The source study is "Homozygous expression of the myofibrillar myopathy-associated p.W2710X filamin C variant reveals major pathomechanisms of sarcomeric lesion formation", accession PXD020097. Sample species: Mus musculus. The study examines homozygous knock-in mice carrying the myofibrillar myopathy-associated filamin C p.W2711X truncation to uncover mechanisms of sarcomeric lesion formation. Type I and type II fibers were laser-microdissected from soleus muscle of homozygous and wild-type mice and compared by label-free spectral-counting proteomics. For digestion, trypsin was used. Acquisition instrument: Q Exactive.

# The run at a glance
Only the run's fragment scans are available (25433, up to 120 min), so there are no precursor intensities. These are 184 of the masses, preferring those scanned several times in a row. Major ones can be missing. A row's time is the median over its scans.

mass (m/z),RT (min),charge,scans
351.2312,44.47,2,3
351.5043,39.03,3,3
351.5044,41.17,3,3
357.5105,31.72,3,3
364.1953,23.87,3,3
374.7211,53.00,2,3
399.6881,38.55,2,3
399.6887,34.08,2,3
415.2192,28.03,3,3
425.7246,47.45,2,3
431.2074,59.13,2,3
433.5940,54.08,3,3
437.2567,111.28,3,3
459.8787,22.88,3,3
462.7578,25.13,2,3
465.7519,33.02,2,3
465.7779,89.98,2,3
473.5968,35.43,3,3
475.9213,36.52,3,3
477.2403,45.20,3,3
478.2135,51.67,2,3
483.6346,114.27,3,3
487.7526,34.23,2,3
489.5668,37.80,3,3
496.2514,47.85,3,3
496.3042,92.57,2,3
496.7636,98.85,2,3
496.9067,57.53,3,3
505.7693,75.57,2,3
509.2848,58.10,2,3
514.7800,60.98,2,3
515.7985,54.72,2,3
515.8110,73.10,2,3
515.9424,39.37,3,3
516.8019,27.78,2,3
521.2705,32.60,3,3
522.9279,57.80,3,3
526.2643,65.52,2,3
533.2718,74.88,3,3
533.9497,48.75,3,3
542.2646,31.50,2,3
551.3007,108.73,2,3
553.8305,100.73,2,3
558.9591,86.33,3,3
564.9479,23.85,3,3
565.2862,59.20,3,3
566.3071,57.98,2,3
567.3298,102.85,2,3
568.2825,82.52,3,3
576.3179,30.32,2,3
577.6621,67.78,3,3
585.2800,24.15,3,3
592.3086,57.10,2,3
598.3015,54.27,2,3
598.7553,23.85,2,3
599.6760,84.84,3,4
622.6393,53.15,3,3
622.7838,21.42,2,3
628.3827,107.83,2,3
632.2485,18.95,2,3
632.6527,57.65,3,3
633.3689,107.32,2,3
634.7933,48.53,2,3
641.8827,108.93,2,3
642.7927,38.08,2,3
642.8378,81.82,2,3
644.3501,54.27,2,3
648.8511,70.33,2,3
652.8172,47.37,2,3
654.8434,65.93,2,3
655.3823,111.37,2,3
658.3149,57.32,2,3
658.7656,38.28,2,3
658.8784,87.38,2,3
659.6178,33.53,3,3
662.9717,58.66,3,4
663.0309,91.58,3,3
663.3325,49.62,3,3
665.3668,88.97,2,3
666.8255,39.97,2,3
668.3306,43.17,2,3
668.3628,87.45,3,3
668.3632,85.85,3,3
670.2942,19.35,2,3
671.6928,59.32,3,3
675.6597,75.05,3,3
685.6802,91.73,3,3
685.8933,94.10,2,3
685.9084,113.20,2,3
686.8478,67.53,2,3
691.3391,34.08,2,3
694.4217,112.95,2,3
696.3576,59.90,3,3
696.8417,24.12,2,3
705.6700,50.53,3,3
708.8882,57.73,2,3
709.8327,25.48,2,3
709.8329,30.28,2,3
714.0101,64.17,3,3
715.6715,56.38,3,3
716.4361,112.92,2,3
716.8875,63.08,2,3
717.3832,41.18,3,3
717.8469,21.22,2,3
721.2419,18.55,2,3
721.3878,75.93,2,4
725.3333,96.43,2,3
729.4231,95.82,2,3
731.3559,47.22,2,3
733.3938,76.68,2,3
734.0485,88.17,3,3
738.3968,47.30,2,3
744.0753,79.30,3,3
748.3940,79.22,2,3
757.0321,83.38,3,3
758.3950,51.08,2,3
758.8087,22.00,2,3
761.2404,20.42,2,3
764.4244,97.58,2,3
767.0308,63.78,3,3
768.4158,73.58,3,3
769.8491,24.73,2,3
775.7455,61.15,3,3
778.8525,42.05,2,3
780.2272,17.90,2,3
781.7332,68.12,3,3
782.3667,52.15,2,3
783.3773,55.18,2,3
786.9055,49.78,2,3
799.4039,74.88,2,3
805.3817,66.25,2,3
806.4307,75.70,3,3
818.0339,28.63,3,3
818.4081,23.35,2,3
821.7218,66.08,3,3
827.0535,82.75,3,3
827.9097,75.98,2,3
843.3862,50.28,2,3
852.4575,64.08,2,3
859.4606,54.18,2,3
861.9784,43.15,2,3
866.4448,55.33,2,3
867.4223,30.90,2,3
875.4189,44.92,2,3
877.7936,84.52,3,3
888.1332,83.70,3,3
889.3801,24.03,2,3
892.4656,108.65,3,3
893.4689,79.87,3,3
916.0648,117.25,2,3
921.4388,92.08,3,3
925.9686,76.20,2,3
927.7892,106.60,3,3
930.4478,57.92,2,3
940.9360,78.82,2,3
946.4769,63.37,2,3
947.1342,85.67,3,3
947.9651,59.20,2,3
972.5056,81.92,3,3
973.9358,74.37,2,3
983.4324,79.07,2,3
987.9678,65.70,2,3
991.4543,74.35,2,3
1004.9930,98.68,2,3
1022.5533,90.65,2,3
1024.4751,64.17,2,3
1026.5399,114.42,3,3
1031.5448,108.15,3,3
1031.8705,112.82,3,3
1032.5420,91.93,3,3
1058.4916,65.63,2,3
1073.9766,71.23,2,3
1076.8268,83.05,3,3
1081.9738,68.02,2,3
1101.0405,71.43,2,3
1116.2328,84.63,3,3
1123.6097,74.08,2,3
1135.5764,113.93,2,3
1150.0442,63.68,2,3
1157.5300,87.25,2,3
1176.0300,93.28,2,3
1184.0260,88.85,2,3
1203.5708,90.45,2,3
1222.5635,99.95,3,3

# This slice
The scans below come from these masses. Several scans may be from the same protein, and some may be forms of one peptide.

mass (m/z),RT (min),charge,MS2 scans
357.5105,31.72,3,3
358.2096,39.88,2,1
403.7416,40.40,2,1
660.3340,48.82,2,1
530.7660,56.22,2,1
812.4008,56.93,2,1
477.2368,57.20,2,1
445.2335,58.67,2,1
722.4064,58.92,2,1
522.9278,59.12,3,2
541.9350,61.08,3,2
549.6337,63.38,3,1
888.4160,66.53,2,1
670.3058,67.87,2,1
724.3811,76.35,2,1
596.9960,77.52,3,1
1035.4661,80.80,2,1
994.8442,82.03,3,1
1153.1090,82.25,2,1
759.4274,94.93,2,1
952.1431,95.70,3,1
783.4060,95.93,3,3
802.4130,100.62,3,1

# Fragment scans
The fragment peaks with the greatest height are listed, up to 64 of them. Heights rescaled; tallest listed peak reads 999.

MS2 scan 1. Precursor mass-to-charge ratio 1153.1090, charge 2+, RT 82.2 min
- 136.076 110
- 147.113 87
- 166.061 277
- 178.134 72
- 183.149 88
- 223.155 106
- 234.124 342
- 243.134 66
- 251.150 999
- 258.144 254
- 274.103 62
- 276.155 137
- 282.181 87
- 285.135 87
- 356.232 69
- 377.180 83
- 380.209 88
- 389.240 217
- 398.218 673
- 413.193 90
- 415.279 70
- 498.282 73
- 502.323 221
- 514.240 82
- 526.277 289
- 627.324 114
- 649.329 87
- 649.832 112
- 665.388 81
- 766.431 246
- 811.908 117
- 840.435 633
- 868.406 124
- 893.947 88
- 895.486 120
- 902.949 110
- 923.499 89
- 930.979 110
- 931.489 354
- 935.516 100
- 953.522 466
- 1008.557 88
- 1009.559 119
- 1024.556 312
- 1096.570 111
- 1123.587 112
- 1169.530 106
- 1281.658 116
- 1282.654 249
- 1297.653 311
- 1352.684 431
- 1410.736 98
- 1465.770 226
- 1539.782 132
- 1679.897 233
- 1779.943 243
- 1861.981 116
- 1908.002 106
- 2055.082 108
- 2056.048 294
Matches: {"IHFGATGK[Formyl]LASADIETYLLEK": "90%"}
Source protein: Myosin-7 (Myh7, Q91Z83) (or a close relative)
Ions assigned:
  136.076 Imm-Y
  147.113 y(1)
  223.155 a(2)
  243.134 internal IE
  251.150 b(2)
  258.144 y(2)-H2O
  274.103 internal SAD
  276.155 y(2)
  285.135 internal HF
  377.180 internal FGAT
  380.209 b(3)-H2O
  389.240 y(3)
  398.218 b(3)
  413.193 internal HFGA
  498.282 a(5)
  502.323 y(4)
  526.277 b(5)
  627.324 b(6)
  649.329 b(13)++
  649.832 b(13)++ iso1
  665.388 y(5)
  766.431 y(6)
  811.908 b(16)-H2O++
  840.435 b(8)
  895.486 y(7)
  935.516 b(9)-H2O
  953.522 b(9)
  1008.557 y(8)
  1024.556 b(10)
  1096.570 y(20)++
  1123.587 y(9)
  1281.658 y(11)
  1297.653 b(13)
  1352.684 y(12)
  1410.736 b(14)
  1465.770 y(13)
  1539.782 b(15)
  1779.943 y(16)
  1908.002 y(18)
  2055.082 y(19)

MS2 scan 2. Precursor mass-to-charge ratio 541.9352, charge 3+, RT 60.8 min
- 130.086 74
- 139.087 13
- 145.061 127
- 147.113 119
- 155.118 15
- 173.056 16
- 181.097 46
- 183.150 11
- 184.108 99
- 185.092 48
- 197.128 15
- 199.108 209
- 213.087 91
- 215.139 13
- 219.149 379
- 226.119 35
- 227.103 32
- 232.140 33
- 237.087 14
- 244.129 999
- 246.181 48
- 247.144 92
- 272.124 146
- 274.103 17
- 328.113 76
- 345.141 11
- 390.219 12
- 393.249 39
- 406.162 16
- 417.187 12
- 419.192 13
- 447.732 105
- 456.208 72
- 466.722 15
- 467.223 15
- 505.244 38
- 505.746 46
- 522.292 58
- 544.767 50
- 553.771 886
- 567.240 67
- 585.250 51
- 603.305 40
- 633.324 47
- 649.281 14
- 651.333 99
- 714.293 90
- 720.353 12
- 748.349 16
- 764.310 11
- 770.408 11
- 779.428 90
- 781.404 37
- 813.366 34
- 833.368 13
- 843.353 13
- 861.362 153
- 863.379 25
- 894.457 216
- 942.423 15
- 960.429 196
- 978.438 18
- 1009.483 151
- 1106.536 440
Matches: {"[Carbamidomethyl]-DVFVPDDKEEFVK": "85%"}
Source protein: Myosin-7 (Myh7, Q91Z83)
Ions assigned:
  130.086 y(1)-NH3
  145.061 a(1)
  147.113 y(1)
  173.056 b(1)
  185.092 internal PD-CO
  197.128 y(3)++
  213.087 internal PD
  219.149 internal VF-CO
  244.129 a(2)
  246.181 y(2)
  247.144 internal VF
  272.124 b(2)
  328.113 internal PDD
  390.219 y(6)++
  393.249 y(3)
  406.162 internal EEF
  419.192 b(3)
  447.732 y(7)++
  456.208 internal PDDK
  505.244 y(8)++
  505.746 y(8)++ iso1
  522.292 y(4)
  544.767 y(9)-H2O++
  553.771 y(9)++
  585.250 internal PDDKE
  603.305 y(10)++
  633.324 y(5)-H2O
  651.333 y(5)
  714.293 internal PDDKEE
  779.428 y(6)
  894.457 y(7)
  1009.483 y(8)
  1106.536 y(9)

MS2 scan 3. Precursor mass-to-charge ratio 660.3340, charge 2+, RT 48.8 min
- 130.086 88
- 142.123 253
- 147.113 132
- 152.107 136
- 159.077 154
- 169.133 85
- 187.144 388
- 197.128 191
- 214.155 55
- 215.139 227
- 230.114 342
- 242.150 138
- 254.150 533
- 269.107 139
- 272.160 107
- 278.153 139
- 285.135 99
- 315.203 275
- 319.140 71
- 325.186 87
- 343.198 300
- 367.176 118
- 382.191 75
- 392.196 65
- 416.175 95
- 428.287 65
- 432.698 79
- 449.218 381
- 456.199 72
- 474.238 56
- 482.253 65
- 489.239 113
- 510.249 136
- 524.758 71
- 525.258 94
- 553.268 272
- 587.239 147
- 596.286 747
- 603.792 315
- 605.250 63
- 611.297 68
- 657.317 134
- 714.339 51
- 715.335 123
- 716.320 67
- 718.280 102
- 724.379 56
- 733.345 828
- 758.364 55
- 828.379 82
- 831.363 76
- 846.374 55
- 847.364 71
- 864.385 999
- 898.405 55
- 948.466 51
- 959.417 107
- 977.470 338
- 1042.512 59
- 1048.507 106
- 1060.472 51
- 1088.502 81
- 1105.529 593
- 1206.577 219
Matches: {"LTGAIMHFGNMK": "99%"}
Source protein: Myosin-7 (Myh7, Q91Z83)
Ions assigned:
  130.086 y(1)-NH3
  147.113 y(1)
  159.077 internal TG
  187.144 a(2)
  197.128 b(2)-H2O
  215.139 b(2)
  230.114 internal TGA
  242.150 internal GAI
  254.150 b(3)-H2O
  269.107 internal MH
  272.160 b(3)
  278.153 y(2)
  285.135 internal HF
  315.203 a(4)
  319.140 internal FGN
  325.186 b(4)-H2O
  343.198 b(4)
  367.176 y(6)++
  382.191 internal IMH
  392.196 y(3)
  416.175 internal MHF
  432.698 y(7)++
  449.218 y(4)
  456.199 internal HFGN
  489.239 y(8)++
  524.758 y(9)++
  553.268 y(10)++
  596.286 y(5)
  603.792 y(11)++
  716.320 y(6)-NH3
  724.379 b(7)
  733.345 y(6)
  847.364 y(7)-NH3
  864.385 y(7)
  977.470 y(8)
  1042.512 b(10)
  1048.507 y(9)
  1088.502 y(10)-NH3
  1105.529 y(10)
  1206.577 y(11)

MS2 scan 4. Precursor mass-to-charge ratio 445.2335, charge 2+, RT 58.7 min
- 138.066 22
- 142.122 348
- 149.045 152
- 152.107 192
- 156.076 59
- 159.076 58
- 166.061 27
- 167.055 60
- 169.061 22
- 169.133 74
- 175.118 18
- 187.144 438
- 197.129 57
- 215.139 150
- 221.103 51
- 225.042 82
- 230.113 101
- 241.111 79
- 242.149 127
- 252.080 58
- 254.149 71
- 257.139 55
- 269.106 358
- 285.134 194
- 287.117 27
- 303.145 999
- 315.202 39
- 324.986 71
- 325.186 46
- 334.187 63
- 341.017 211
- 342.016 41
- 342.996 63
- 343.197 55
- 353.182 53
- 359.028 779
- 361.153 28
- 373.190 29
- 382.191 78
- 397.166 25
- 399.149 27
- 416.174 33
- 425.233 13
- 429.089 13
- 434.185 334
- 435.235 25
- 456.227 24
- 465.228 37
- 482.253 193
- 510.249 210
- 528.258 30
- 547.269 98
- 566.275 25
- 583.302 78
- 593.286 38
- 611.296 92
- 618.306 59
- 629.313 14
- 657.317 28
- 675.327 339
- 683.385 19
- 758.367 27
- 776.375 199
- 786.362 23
Against scan 3, this peptide measures about 430.20 Da lighter. Recurring here: that scan's b(2) and b(4). Shifted by that mass: scan 3's y(6) to 303.145 (y(2) here), y(7) to 434.185 (y(3) here), y(8) to 547.269 (y(4) here), y(9) to 618.306 (y(5) here), y(10) to 675.327 (y(6) here).
Matches: {"LTGAIMHF": "99%"}
Source protein: Myosin-7 (Myh7, Q91Z83)
Ions assigned:
  187.144 a(2)
  197.129 b(2)-H2O
  215.139 b(2)
  230.113 internal TGA
  242.149 internal GAI
  254.149 b(3)-H2O
  285.134 y(2)-H2O
  303.145 y(2)
  315.202 a(4)
  325.186 b(4)-H2O
  343.197 b(4)
  373.190 internal GAIM
  382.191 internal IMH
  416.174 y(3)-H2O
  434.185 y(3)
  547.269 y(4)
  618.306 y(5)
  675.327 y(6)
  758.367 y(7)-H2O
  776.375 y(7)

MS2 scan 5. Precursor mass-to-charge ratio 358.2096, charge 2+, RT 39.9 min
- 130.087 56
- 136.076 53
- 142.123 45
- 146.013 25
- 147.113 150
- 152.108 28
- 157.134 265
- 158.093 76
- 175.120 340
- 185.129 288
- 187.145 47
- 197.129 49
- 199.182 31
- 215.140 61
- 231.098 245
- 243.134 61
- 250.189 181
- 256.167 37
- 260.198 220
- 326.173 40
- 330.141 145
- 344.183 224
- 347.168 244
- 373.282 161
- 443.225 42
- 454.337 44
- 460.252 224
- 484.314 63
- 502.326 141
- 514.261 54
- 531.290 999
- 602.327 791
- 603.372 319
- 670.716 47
Matches: {"IAAIGDR": "99%"}
Source protein: Myosin-7 (Myh7, Q91Z83) (or a close relative)
Ions assigned:
  157.134 a(2)
  158.093 y(1)-NH3
  175.120 y(1)
  185.129 b(2)
  256.167 b(3)
  330.141 y(3)-NH3
  347.168 y(3)
  443.225 y(4)-NH3
  460.252 y(4)
  514.261 y(5)-NH3
  531.290 y(5)
  602.327 y(6)

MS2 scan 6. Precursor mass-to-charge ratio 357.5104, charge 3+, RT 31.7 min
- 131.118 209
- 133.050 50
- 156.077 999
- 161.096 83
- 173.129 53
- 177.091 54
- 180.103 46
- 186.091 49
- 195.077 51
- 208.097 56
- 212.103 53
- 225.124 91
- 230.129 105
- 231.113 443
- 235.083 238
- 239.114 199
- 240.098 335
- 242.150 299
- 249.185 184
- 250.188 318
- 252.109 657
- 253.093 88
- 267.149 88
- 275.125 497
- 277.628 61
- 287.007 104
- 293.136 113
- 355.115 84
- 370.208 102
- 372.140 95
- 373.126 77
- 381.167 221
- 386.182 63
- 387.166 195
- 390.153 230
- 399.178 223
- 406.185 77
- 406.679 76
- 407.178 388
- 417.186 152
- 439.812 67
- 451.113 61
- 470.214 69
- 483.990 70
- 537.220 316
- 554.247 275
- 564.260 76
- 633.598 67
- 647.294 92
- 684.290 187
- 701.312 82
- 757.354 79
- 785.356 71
Matches: {"LQQFFNHH": "99%"}
Source protein: Myosin-7 (Myh7, Q91Z83) (or a close relative)
Ions assigned:
  156.077 y(1)
  225.124 b(2)-NH3
  242.150 b(2)
  275.125 y(2)-H2O
  277.628 y(4)++
  293.136 y(2)
  370.208 b(3)
  390.153 y(3)-NH3
  399.178 internal FNH
  406.679 y(6)-NH3++
  407.178 y(3)
  537.220 y(4)-NH3
  554.247 y(4)
  684.290 y(5)-NH3
  701.312 y(5)

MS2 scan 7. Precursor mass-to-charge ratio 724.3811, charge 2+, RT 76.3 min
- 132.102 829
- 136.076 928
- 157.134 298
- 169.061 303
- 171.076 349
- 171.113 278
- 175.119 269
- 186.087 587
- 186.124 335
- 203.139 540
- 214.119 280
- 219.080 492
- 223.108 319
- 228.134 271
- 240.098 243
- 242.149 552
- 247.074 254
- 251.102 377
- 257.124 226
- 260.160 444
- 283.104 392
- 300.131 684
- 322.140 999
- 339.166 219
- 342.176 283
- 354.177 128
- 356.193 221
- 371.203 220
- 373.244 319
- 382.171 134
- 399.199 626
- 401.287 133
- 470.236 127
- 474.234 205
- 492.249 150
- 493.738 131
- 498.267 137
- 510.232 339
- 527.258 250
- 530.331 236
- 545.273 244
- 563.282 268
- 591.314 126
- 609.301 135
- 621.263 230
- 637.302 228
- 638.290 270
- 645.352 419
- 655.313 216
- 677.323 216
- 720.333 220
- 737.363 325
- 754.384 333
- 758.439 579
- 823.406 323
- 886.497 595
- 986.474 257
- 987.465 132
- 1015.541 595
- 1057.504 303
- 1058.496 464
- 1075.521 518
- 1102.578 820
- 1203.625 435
Matches: {"GQNVQQVSYAIGAL": "99%"}
Source protein: Myosin-7 (Myh7, Q91Z83)
Ions assigned:
  132.102 y(1)
  136.076 Imm-Y
  169.061 b(2)-NH3
  171.113 internal IG
  186.087 b(2)
  186.124 internal NV-CO
  203.139 y(2)
  214.119 internal NV
  223.108 internal SY-CO
  228.134 internal VQ
  242.149 y(3)-H2O
  251.102 internal SY
  257.124 internal QQ
  260.160 y(3)
  283.104 b(3)-NH3
  300.131 b(3)
  322.140 internal SYA
  342.176 internal QNV
  356.193 internal VQQ
  371.203 a(4)
  373.244 y(4)
  382.171 b(4)-NH3
  399.199 b(4)
  470.236 internal QNVQ
  510.232 b(5)-NH3
  527.258 b(5)
  637.302 b(6)-H2O
  638.290 b(6)-NH3
  655.313 b(6)
  737.363 b(7)-NH3
  754.384 b(7)
  823.406 b(8)-H2O
  986.474 b(9)-H2O
  1057.504 b(10)-H2O
  1058.496 b(10)-NH3
  1075.521 b(10)

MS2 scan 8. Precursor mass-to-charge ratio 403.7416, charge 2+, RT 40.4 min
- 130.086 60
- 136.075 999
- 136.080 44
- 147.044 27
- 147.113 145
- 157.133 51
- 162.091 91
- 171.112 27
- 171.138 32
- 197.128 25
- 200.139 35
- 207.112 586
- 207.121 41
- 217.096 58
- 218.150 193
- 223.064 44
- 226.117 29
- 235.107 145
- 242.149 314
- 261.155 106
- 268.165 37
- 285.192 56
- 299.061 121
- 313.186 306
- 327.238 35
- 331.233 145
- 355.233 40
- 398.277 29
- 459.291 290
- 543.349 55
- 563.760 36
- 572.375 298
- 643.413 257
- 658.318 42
Matches: {"YAIGALAK": "99%"}
Source protein: Myosin-7 (Myh7, Q91Z83)
Ions assigned:
  130.086 y(1)-NH3
  136.075 Imm-Y
  147.113 y(1)
  171.112 internal IG
  200.139 y(2)-H2O
  207.112 a(2)
  217.096 b(2)-H2O
  218.150 y(2)
  235.107 b(2)
  242.149 internal AIG
  313.186 internal AIGA
  331.233 y(3)
  355.233 internal IGAL
  459.291 y(5)
  572.375 y(6)
  643.413 y(7)

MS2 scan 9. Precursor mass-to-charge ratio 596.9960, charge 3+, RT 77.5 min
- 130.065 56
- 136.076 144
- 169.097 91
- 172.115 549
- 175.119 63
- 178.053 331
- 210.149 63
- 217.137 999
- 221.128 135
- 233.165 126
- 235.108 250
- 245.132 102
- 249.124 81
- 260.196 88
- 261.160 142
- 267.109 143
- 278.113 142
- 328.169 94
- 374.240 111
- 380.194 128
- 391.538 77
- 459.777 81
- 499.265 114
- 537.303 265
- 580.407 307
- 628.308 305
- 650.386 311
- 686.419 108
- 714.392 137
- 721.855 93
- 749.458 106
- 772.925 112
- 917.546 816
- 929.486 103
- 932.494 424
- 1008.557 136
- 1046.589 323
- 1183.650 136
Matches: {"MLTFLHEPAVLYNLK": "99%"}
Source protein: Myosin-7 (Myh7, Q91Z83) (or a close relative)
Ions assigned:
  136.076 Imm-Y
  169.097 internal PA
  217.137 a(2)
  221.128 internal TF-CO
  233.165 internal FL-CO
  245.132 b(2)
  249.124 internal TF
  260.196 y(2)
  261.160 internal FL
  267.109 internal HE
  278.113 internal YN
  328.169 b(3)-H2O
  374.240 y(3)
  380.194 internal LHE
  499.265 internal TFLH
  537.303 y(4)
  650.386 y(5)
  749.458 y(6)
  772.925 y(13)++
  917.546 y(8)
  1046.589 y(9)
  1183.650 y(10)

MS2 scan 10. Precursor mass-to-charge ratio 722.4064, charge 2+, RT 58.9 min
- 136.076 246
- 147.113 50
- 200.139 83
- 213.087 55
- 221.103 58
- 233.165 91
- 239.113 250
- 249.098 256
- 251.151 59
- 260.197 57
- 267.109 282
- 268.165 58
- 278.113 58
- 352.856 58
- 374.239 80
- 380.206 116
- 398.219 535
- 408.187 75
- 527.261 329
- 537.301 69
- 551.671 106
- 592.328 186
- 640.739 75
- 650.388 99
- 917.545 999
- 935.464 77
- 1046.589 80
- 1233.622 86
Against scan 9, this peptide measures about 345.17 Da lighter. The peaks in common include that scan's y(2), y(3), y(4), y(5), y(8) and y(9).
Matches: {"FLHEPAVLYNLK": "99%"}
Source protein: Myosin-7 (Myh7, Q91Z83) (or a close relative)
Ions assigned:
  136.076 Imm-Y
  147.113 y(1)
  233.165 a(2)
  239.113 internal HE-CO
  249.098 internal HE-H2O
  251.151 internal LH
  260.197 y(2)
  267.109 internal HE
  268.165 internal PAV
  278.113 internal YN
  374.239 y(3)
  380.206 b(3)-H2O
  398.219 b(3)
  527.261 b(4)
  537.301 y(4)
  592.328 y(10)++
  650.388 y(5)
  917.545 y(8)
  1046.589 y(9)

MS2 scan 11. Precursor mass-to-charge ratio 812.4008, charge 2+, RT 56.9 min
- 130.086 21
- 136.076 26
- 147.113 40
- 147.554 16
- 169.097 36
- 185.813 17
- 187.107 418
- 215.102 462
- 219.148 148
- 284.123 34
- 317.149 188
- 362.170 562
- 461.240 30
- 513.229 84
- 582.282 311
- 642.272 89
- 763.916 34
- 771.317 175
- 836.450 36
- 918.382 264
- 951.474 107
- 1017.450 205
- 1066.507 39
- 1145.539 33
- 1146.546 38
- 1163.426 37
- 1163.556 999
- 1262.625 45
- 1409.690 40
Matches: {"DVFVPDDKEE[Carbamidomethyl]FVK": "25%", "DVFVPDDKE[Carbamidomethyl]EFVK": "25%", "DVFVPDDK[Carbamidomethyl]EEFVK": "20%"}
Localization is not certain.
Source protein: Myosin-7 (Myh7, Q91Z83), if the peptide is right
Ions assigned, taking the likeliest candidate:
  130.086 y(1)-NH3
  147.113 y(1)
  187.107 a(2)
  215.102 b(2)
  362.170 b(3)
  461.240 b(4)
  582.282 y(9)++
  771.317 internal PDDKEE[Carbamidomethyl]
  836.450 y(6)
  951.474 y(7)
  1066.507 y(8)
  1145.539 y(9)-H2O
  1146.546 y(9)-H2O iso1
  1163.556 y(9)
  1262.625 y(10)
  1409.690 y(11)

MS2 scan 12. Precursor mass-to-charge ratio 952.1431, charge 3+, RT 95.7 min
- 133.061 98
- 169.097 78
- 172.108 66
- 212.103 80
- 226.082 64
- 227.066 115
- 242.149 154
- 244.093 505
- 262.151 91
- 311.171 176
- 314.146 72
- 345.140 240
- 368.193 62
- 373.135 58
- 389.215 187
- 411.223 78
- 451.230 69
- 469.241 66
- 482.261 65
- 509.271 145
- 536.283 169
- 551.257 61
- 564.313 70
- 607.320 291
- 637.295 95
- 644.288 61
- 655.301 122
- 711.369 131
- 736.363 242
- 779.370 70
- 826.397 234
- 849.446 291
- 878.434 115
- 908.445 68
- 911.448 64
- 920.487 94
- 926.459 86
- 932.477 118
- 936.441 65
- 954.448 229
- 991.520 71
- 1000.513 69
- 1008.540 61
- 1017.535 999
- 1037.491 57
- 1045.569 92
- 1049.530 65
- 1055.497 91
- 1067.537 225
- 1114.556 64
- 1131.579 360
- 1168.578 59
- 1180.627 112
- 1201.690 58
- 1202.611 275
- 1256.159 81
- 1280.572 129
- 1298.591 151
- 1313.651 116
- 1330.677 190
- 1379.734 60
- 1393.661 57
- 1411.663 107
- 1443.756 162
Matches: no confident match

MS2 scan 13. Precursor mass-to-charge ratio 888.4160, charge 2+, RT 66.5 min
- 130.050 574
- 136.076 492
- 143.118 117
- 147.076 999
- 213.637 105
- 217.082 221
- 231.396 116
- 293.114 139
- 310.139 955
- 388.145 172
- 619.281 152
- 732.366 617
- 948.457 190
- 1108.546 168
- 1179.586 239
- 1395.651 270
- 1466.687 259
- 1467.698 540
Matches: {"SEAPPHIFSISDNAYQ": "90%"}
Source protein: Myosin-7 (Myh7, Q91Z83) (or a close relative)
Ions assigned:
  130.050 y(1)-NH3
  136.076 Imm-Y
  147.076 y(1)
  217.082 b(2)
  293.114 y(2)-NH3
  310.139 y(2)
  388.145 internal SDNA
  619.281 b(6)
  732.366 b(7)
  948.457 b(9)-H2O
  1395.651 b(13)
  1466.687 b(14)

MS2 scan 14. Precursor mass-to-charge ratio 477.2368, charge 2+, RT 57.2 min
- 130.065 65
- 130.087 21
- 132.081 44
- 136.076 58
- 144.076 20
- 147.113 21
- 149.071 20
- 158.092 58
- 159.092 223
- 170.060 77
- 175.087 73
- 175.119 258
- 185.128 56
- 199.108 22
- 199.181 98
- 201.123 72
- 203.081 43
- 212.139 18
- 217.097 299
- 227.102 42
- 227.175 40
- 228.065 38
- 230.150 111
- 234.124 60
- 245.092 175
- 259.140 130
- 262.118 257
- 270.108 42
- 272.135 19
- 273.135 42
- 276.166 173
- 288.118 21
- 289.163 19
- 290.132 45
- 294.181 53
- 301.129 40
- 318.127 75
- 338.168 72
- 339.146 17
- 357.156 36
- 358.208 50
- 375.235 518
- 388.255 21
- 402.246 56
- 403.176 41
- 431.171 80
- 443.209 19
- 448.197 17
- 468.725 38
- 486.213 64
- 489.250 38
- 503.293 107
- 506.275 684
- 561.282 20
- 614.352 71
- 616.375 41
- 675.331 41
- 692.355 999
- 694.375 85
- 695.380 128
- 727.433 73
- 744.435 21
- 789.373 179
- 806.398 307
Matches: {"FNWMVTR": "99%"}
Source protein: Myosin-7 (Myh7, Q91Z83) (or a close relative)
Ions assigned:
  158.092 y(1)-NH3
  159.092 Imm-W
  175.119 y(1)
  201.123 internal VT
  234.124 a(2)
  245.092 b(2)-NH3
  259.140 y(2)-NH3
  262.118 b(2)
  273.135 internal NW-CO
  276.166 y(2)
  290.132 internal WM-CO
  301.129 internal NW
  318.127 internal WM
  338.168 y(5)-NH3++
  358.208 y(3)-NH3
  375.235 y(3)
  431.171 b(3)-NH3
  448.197 b(3)
  468.725 parent-NH3++
  489.250 y(4)-NH3
  506.275 y(4)
  675.331 y(5)-NH3
  692.355 y(5)
  789.373 y(6)-NH3
  806.398 y(6)

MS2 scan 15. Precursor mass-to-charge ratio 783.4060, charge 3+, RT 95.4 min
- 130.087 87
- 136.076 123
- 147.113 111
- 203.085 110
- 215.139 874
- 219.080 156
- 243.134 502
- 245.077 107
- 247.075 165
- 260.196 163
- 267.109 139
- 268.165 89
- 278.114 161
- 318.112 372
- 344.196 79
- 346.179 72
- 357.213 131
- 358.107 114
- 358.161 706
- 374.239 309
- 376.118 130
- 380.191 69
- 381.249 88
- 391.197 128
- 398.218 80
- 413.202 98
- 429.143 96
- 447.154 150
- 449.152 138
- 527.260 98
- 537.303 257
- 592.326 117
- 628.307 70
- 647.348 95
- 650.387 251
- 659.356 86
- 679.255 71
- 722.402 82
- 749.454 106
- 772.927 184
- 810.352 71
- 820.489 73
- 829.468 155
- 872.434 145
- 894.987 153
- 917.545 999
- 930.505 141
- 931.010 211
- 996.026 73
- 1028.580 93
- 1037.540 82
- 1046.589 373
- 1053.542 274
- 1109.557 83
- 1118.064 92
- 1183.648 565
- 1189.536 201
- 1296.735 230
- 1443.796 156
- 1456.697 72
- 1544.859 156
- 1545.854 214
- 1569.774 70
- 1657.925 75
Compared with scan 9, this peptide measures about 559.23 Da heavier. Shared peaks include that scan's y(3), y(4), y(5), y(6), y(8), y(9), y(10) and y(13)++.
Matches: {"IEDMAMLTFLHEPAVLYNLK": "99%"}
Source protein: Myosin-7 (Myh7, Q91Z83) (or a close relative)
Ions assigned:
  130.087 y(1)-NH3
  136.076 Imm-Y
  147.113 y(1)
  203.085 internal MA
  215.139 a(2)
  219.080 internal DM-CO
  243.134 b(2)
  245.077 internal ED
  247.075 internal DM
  260.196 y(2)
  267.109 internal HE
  268.165 internal PAV
  278.114 internal YN
  318.112 internal DMA
  346.179 internal MLT
  357.213 y(3)-NH3
  358.107 internal EDM-H2O
  358.161 b(3)
  374.239 y(3)
  376.118 internal EDM
  380.191 internal LHE
  381.249 internal PAVL
  391.197 internal LYN
  398.218 internal FLH
  447.154 internal EDMA
  449.152 internal DMAM
  527.260 internal FLHE
  537.303 y(4)
  592.326 y(10)++
  650.387 y(5)
  722.402 y(12)++
  749.454 y(6)
  772.927 y(13)++
  820.489 y(7)
  829.468 y(14)++
  894.987 y(15)++
  917.545 y(8)
  930.505 y(16)++
  931.010 y(16)++ iso1
  996.026 y(17)++
  1028.580 y(9)-H2O
  1046.589 y(9)
  1053.542 y(18)++
  1109.557 y(19)-NH3++
  1118.064 y(19)++
  1183.648 y(10)
  1296.735 y(11)
  1443.796 y(12)
  1544.859 y(13)
  1545.854 y(13) iso1
  1657.925 y(14)

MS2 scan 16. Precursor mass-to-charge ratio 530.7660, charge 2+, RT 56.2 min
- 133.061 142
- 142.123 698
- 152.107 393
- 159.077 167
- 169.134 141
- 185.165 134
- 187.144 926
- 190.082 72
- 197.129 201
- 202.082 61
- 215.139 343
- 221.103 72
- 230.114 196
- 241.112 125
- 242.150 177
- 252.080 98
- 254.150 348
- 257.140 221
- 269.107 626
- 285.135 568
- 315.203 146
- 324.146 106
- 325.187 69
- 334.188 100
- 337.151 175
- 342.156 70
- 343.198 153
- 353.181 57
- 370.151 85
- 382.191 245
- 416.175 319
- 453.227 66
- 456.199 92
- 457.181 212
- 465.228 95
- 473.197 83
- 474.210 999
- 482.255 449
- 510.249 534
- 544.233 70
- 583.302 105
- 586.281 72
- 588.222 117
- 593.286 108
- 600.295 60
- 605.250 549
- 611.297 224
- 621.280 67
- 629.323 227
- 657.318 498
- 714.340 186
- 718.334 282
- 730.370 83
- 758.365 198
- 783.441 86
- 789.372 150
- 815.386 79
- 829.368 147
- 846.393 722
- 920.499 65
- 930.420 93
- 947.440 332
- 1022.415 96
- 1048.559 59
Compared with scan 4, this peptide measures about 171.06 Da heavier. Shared peaks include that scan's b(2) and b(4). Shifted by that mass: scan 4's y(2) to 474.210 (y(4) here), y(3) to 605.250 (y(5) here), y(4) to 718.334 (y(6) here), y(5) to 789.372 (y(7) here), y(6) to 846.393 (y(8) here).
Matches: {"LTGAIMHFGN": "99%"}
Source protein: Myosin-7 (Myh7, Q91Z83)
Ions assigned:
  133.061 y(1)
  159.077 internal TG
  187.144 a(2)
  190.082 y(2)
  197.129 b(2)-H2O
  215.139 b(2)
  230.114 internal TGA
  241.112 internal MH-CO
  242.150 internal GAI
  254.150 b(3)-H2O
  257.140 internal HF-CO
  269.107 internal MH
  285.135 internal HF
  315.203 a(4)
  325.187 b(4)-H2O
  337.151 y(3)
  342.156 internal HFG
  343.198 b(4)
  382.191 internal IMH
  416.175 internal MHF
  453.227 internal AIMH
  456.199 y(4)-H2O
  457.181 y(4)-NH3
  473.197 internal MHFG
  474.210 y(4)
  588.222 y(5)-NH3
  605.250 y(5)
  718.334 y(6)
  789.372 y(7)
  829.368 y(8)-NH3
  846.393 y(8)
  930.420 y(9)-NH3
  947.440 y(9)

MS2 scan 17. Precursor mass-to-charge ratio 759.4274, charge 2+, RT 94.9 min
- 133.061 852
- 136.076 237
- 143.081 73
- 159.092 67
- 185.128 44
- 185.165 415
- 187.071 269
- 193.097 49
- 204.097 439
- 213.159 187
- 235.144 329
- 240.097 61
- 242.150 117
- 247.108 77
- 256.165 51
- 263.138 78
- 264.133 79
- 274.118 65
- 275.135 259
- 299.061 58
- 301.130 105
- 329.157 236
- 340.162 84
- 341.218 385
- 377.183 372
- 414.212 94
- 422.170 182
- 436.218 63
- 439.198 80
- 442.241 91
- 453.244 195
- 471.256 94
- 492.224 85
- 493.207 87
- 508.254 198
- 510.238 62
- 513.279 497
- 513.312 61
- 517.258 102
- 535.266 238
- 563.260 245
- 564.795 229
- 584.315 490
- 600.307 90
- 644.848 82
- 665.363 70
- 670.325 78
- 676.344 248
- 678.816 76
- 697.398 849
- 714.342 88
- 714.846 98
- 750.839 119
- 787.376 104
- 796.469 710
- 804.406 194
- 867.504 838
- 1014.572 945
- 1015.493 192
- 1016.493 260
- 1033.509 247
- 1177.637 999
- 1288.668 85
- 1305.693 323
Matches: {"VIQYFAVIAAIGD[Dehydrated]R": "85%"}
Source protein: Myosin-7 (Myh7, Q91Z83)
Ions assigned:
  136.076 Imm-Y
  143.081 internal AA
  185.128 internal IA
  185.165 a(2)
  213.159 b(2)
  242.150 internal IQ
  256.165 internal IAA
  329.157 y(3)
  341.218 b(3)
  439.198 internal QYF
  442.241 y(4)
  510.238 internal QYFA
  513.279 y(5)
  584.315 y(6)
  697.398 y(7)
  796.469 y(8)
  867.504 y(9)
  1014.572 y(10)
  1177.637 y(11)
  1288.668 y(12)-NH3
  1305.693 y(12)

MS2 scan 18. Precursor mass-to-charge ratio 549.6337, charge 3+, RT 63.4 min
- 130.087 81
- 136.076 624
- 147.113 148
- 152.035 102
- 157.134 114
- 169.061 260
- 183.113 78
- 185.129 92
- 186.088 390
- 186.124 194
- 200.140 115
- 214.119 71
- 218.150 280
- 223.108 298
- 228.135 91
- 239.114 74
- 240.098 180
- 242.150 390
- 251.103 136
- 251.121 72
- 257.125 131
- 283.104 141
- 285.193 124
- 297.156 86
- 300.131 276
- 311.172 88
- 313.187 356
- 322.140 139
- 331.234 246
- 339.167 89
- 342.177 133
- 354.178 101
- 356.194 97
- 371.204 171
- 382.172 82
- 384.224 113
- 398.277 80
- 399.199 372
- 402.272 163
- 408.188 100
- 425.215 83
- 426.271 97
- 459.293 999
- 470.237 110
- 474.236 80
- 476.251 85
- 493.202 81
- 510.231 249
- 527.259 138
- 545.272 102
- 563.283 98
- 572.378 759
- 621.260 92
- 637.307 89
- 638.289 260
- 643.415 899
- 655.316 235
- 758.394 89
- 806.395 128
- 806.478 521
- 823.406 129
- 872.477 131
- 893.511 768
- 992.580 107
Against scan 7, the neutral mass is about 199.13 Da heavier. Shared peaks include that scan's b(2), b(3), b(4), b(5) and b(6). Moved by the same mass: that scan's y(1) to 331.234 (y(3) here), y(2) to 402.272 (y(4) here), y(3) to 459.293 (y(5) here), y(4) to 572.378 (y(6) here).
Matches: {"GQNVQQVSYAIGALAK": "99%"}
Source protein: Myosin-7 (Myh7, Q91Z83)
Ions assigned:
  130.087 y(1)-NH3
  136.076 Imm-Y
  147.113 y(1)
  157.134 internal AI-CO
  169.061 b(2)-NH3
  185.129 internal AI
  186.088 b(2)
  186.124 internal NV-CO
  200.140 y(2)-H2O
  214.119 internal NV
  218.150 y(2)
  223.108 internal SY-CO
  228.135 internal VQ
  242.150 internal AIG
  251.103 internal SY
  257.125 internal QQ
  283.104 b(3)-NH3
  300.131 b(3)
  313.187 internal AIGA
  322.140 internal SYA
  331.234 y(3)
  342.177 internal QNV
  356.194 internal VQQ
  371.204 a(4)
  382.172 b(4)-NH3
  399.199 b(4)
  402.272 y(4)
  459.293 y(5)
  470.237 internal QNVQ
  510.231 b(5)-NH3
  527.259 b(5)
  572.378 y(6)
  637.307 b(6)-H2O
  638.289 b(6)-NH3
  643.415 y(7)
  655.316 b(6)
  806.478 y(8)
  823.406 b(8)-H2O
  893.511 y(9)
  992.580 y(10)

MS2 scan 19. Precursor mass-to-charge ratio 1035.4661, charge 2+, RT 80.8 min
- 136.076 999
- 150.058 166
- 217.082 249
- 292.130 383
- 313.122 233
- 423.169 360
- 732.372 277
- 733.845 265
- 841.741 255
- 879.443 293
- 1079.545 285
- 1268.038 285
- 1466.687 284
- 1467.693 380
Relative to scan 13, the neutral mass is about 294.10 Da heavier. Shared peaks include that scan's b(2), b(7) and b(14).
Matches: {"SEAPPHIFSISDNAYQYM": "90%"}
Source protein: Myosin-7 (Myh7, Q91Z83) (or a close relative)
Ions assigned:
  136.076 Imm-Y
  150.058 y(1)
  217.082 b(2)
  292.130 internal YQ
  313.122 y(2)
  423.169 y(3)-H2O
  732.372 b(7)
  733.845 b(14)++
  879.443 b(8)
  1079.545 b(10)
  1466.687 b(14)
  1467.693 b(14) iso1

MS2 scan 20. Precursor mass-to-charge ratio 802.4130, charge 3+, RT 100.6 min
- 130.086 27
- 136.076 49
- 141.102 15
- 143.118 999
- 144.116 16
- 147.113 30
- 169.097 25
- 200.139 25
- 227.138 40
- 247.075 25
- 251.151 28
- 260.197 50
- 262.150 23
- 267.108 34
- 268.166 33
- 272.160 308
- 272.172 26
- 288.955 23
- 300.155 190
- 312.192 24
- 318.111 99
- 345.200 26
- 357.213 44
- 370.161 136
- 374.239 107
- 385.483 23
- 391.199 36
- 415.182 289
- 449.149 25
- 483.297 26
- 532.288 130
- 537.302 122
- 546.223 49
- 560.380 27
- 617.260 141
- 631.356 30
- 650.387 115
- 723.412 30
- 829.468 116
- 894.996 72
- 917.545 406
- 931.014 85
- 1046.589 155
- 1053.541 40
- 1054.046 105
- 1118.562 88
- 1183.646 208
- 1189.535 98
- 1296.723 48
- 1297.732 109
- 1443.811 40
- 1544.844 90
Against scan 15, the neutral mass is about 57.02 Da heavier. Recurring here: scan 15's y(9), y(10), y(11), y(12), y(13), y(14)++, y(15)++ and y(18)++. Shifted by that mass: scan 15's b(2) to 300.155, b(3) to 415.182.
Matches: {"[Carbamidomethyl]-IEDMAMLTFLHEPAVLYNLK": "65%", "IE[Carbamidomethyl]DMAMLTFLHEPAVLYNLK": "5%"}
Localization is not certain.
Source protein: Myosin-7 (Myh7, Q91Z83) (or a close relative), if the peptide is right
Ions assigned, taking the likeliest candidate:
  130.086 y(1)-NH3
  136.076 Imm-Y
  141.102 internal PA-CO
  143.118 a(1)
  147.113 y(1)
  169.097 internal PA
  247.075 internal DM
  251.151 internal LH
  260.197 y(2)
  267.108 internal HE
  268.166 internal PAV
  272.160 a(2)
  300.155 b(2)
  318.111 internal DMA
  357.213 y(3)-NH3
  374.239 y(3)
  391.199 internal LYN
  415.182 b(3)
  449.149 internal DMAM
  537.302 y(4)
  546.223 b(4)
  617.260 b(5)
  650.387 y(5)
  829.468 y(14)++
  894.996 y(15)++
  917.545 y(8)
  1046.589 y(9)
  1053.541 y(18)++
  1183.646 y(10)
  1296.723 y(11)
  1443.811 y(12)
  1544.844 y(13)

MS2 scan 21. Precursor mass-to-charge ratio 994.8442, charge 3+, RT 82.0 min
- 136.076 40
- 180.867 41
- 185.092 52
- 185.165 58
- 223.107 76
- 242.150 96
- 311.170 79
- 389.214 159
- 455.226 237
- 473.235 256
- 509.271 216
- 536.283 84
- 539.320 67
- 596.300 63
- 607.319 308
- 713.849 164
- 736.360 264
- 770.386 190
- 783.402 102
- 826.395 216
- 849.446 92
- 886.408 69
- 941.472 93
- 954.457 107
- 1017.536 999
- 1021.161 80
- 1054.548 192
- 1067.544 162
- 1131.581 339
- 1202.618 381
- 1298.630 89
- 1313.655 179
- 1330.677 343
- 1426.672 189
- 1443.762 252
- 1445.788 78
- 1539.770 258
Matches: {"KDQTPGK[Formyl]GTLEDQIIQANPALEAFGNAK": "90%"}
Source protein: Myosin-7 (Myh7, Q91Z83)
Ions assigned:
  242.150 internal QI
  311.170 internal PGK[Formyl]
  389.214 y(4)
  455.226 b(4)-H2O
  473.235 b(4)
  509.271 y(10)++
  536.283 y(5)
  607.319 y(6)
  713.849 b(13)++
  736.360 y(7)
  770.386 b(14)++
  783.402 b(7)
  849.446 y(8)
  941.472 b(9)
  1017.536 y(10)
  1054.548 b(10)
  1067.544 b(20)++
  1131.581 y(11)
  1202.618 y(12)
  1298.630 b(12)
  1313.655 y(13)-NH3
  1330.677 y(13)
  1426.672 b(13)
  1443.762 y(14)
  1539.770 b(14)

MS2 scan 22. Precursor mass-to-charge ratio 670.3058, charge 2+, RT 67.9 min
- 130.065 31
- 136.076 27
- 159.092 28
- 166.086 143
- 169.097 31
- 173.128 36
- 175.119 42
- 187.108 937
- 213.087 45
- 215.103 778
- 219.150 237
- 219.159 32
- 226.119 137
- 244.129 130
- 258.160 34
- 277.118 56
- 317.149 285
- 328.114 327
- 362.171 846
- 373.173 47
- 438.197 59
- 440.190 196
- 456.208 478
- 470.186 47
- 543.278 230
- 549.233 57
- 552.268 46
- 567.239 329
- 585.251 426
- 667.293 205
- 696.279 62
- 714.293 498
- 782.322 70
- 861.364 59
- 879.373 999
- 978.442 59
Matches: {"DVFVPDDKEEF": "99%"}
Source protein: Myosin-7 (Myh7, Q91Z83)
Ions assigned:
  166.086 y(1)
  187.108 a(2)
  213.087 internal PD
  215.103 b(2)
  244.129 internal DK
  277.118 y(2)-H2O
  328.114 internal PDD
  362.171 b(3)
  373.173 internal DKE
  440.190 y(7)++
  456.208 internal PDDK
  552.268 y(4)
  585.251 internal PDDKE
  667.293 y(5)
  714.293 internal PDDKEE
  782.322 y(6)
  861.364 y(7)-H2O
  879.373 y(7)
  978.442 y(8)

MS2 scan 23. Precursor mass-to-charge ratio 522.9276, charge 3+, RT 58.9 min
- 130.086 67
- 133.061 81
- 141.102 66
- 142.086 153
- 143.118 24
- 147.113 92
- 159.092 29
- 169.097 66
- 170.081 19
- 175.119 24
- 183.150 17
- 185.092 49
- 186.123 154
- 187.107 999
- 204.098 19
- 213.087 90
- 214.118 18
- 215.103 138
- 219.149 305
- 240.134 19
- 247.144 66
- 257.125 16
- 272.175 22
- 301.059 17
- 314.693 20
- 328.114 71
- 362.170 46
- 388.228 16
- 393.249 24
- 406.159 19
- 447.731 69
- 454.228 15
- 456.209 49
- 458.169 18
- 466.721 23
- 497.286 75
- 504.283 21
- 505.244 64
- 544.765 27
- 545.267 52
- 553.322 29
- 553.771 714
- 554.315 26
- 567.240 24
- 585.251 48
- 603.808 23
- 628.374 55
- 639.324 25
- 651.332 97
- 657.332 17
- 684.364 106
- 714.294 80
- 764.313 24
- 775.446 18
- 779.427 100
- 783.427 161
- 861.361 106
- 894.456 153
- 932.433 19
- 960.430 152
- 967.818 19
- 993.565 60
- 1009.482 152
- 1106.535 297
Against scan 2, this peptide measures about 57.02 Da lighter. Recurring here: scan 2's y(5), y(6), y(7), y(7)++, y(8), y(8)++, y(9) and y(9)++. Moved by the same mass: that scan's b(2) to 215.103, b(3) to 362.170.
Matches: {"DVFVPDDKEEFVK": "99%"}
Source protein: Myosin-7 (Myh7, Q91Z83)
Ions assigned:
  130.086 y(1)-NH3
  147.113 y(1)
  185.092 internal PD-CO
  187.107 a(2)
  213.087 internal PD
  215.103 b(2)
  219.149 internal VF-CO
  247.144 internal VF
  328.114 internal PDD
  362.170 b(3)
  393.249 y(3)
  406.159 internal EEF
  447.731 y(7)++
  456.209 internal PDDK
  504.283 y(4)-H2O
  505.244 y(8)++
  544.765 y(9)-H2O++
  553.771 y(9)++
  585.251 internal PDDKE
  651.332 y(5)
  714.294 internal PDDKEE
  779.427 y(6)
  894.456 y(7)
  1009.482 y(8)
  1106.535 y(9)

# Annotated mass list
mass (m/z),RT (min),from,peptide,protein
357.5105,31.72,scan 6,LQQFFNHH,Myh7 (or a close relative)
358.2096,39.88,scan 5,IAAIGDR,Myh7 (or a close relative)
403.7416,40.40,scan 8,YAIGALAK,Myh7
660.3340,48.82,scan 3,LTGAIMHFGNMK,Myh7
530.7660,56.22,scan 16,LTGAIMHFGN,Myh7
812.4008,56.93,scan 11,DVFVPDDKEE[Carbamidomethyl]FVK (only a guess),"Myh7, if the peptide is right"
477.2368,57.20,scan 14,FNWMVTR,Myh7 (or a close relative)
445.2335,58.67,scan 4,LTGAIMHF,Myh7
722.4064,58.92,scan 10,FLHEPAVLYNLK,Myh7 (or a close relative)
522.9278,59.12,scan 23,DVFVPDDKEEFVK,Myh7
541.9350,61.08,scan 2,[Carbamidomethyl]-DVFVPDDKEEFVK,Myh7
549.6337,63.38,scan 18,GQNVQQVSYAIGALAK,Myh7
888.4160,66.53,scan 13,SEAPPHIFSISDNAYQ,Myh7 (or a close relative)
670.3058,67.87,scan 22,DVFVPDDKEEF,Myh7
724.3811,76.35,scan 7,GQNVQQVSYAIGAL,Myh7
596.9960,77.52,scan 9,MLTFLHEPAVLYNLK,Myh7 (or a close relative)
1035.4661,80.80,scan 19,SEAPPHIFSISDNAYQYM,Myh7 (or a close relative)
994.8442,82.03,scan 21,KDQTPGK[Formyl]GTLEDQIIQANPALEAFGNAK,Myh7
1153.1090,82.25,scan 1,IHFGATGK[Formyl]LASADIETYLLEK,Myh7 (or a close relative)
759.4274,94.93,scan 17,VIQYFAVIAAIGD[Dehydrated]R,Myh7
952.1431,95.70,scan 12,unknown,-
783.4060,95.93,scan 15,IEDMAMLTFLHEPAVLYNLK,Myh7 (or a close relative)
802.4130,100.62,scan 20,[Carbamidomethyl]-IEDMAMLTFLHEPAVLYNLK (uncertain),"Myh7 (or a close relative), if the peptide is right"

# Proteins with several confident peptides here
- Scans 1, 2, 3, 4, 5, 6, 7, 8, 9, 10, 13, 14, 15, 16, 17, 18, 19, 21, 22 and 23: 19 peptides of Myosin-7 (Myh7, Q91Z83). These scans cover residues 36-48, 87-106, 148-165, 191-204, 207-234, 250-270, 352-363, 414-429, 436-442 and 485-492 of its 1935 residues. 9 of the peptides could also come from a close relative. Scans 11 and 20 may belong here too.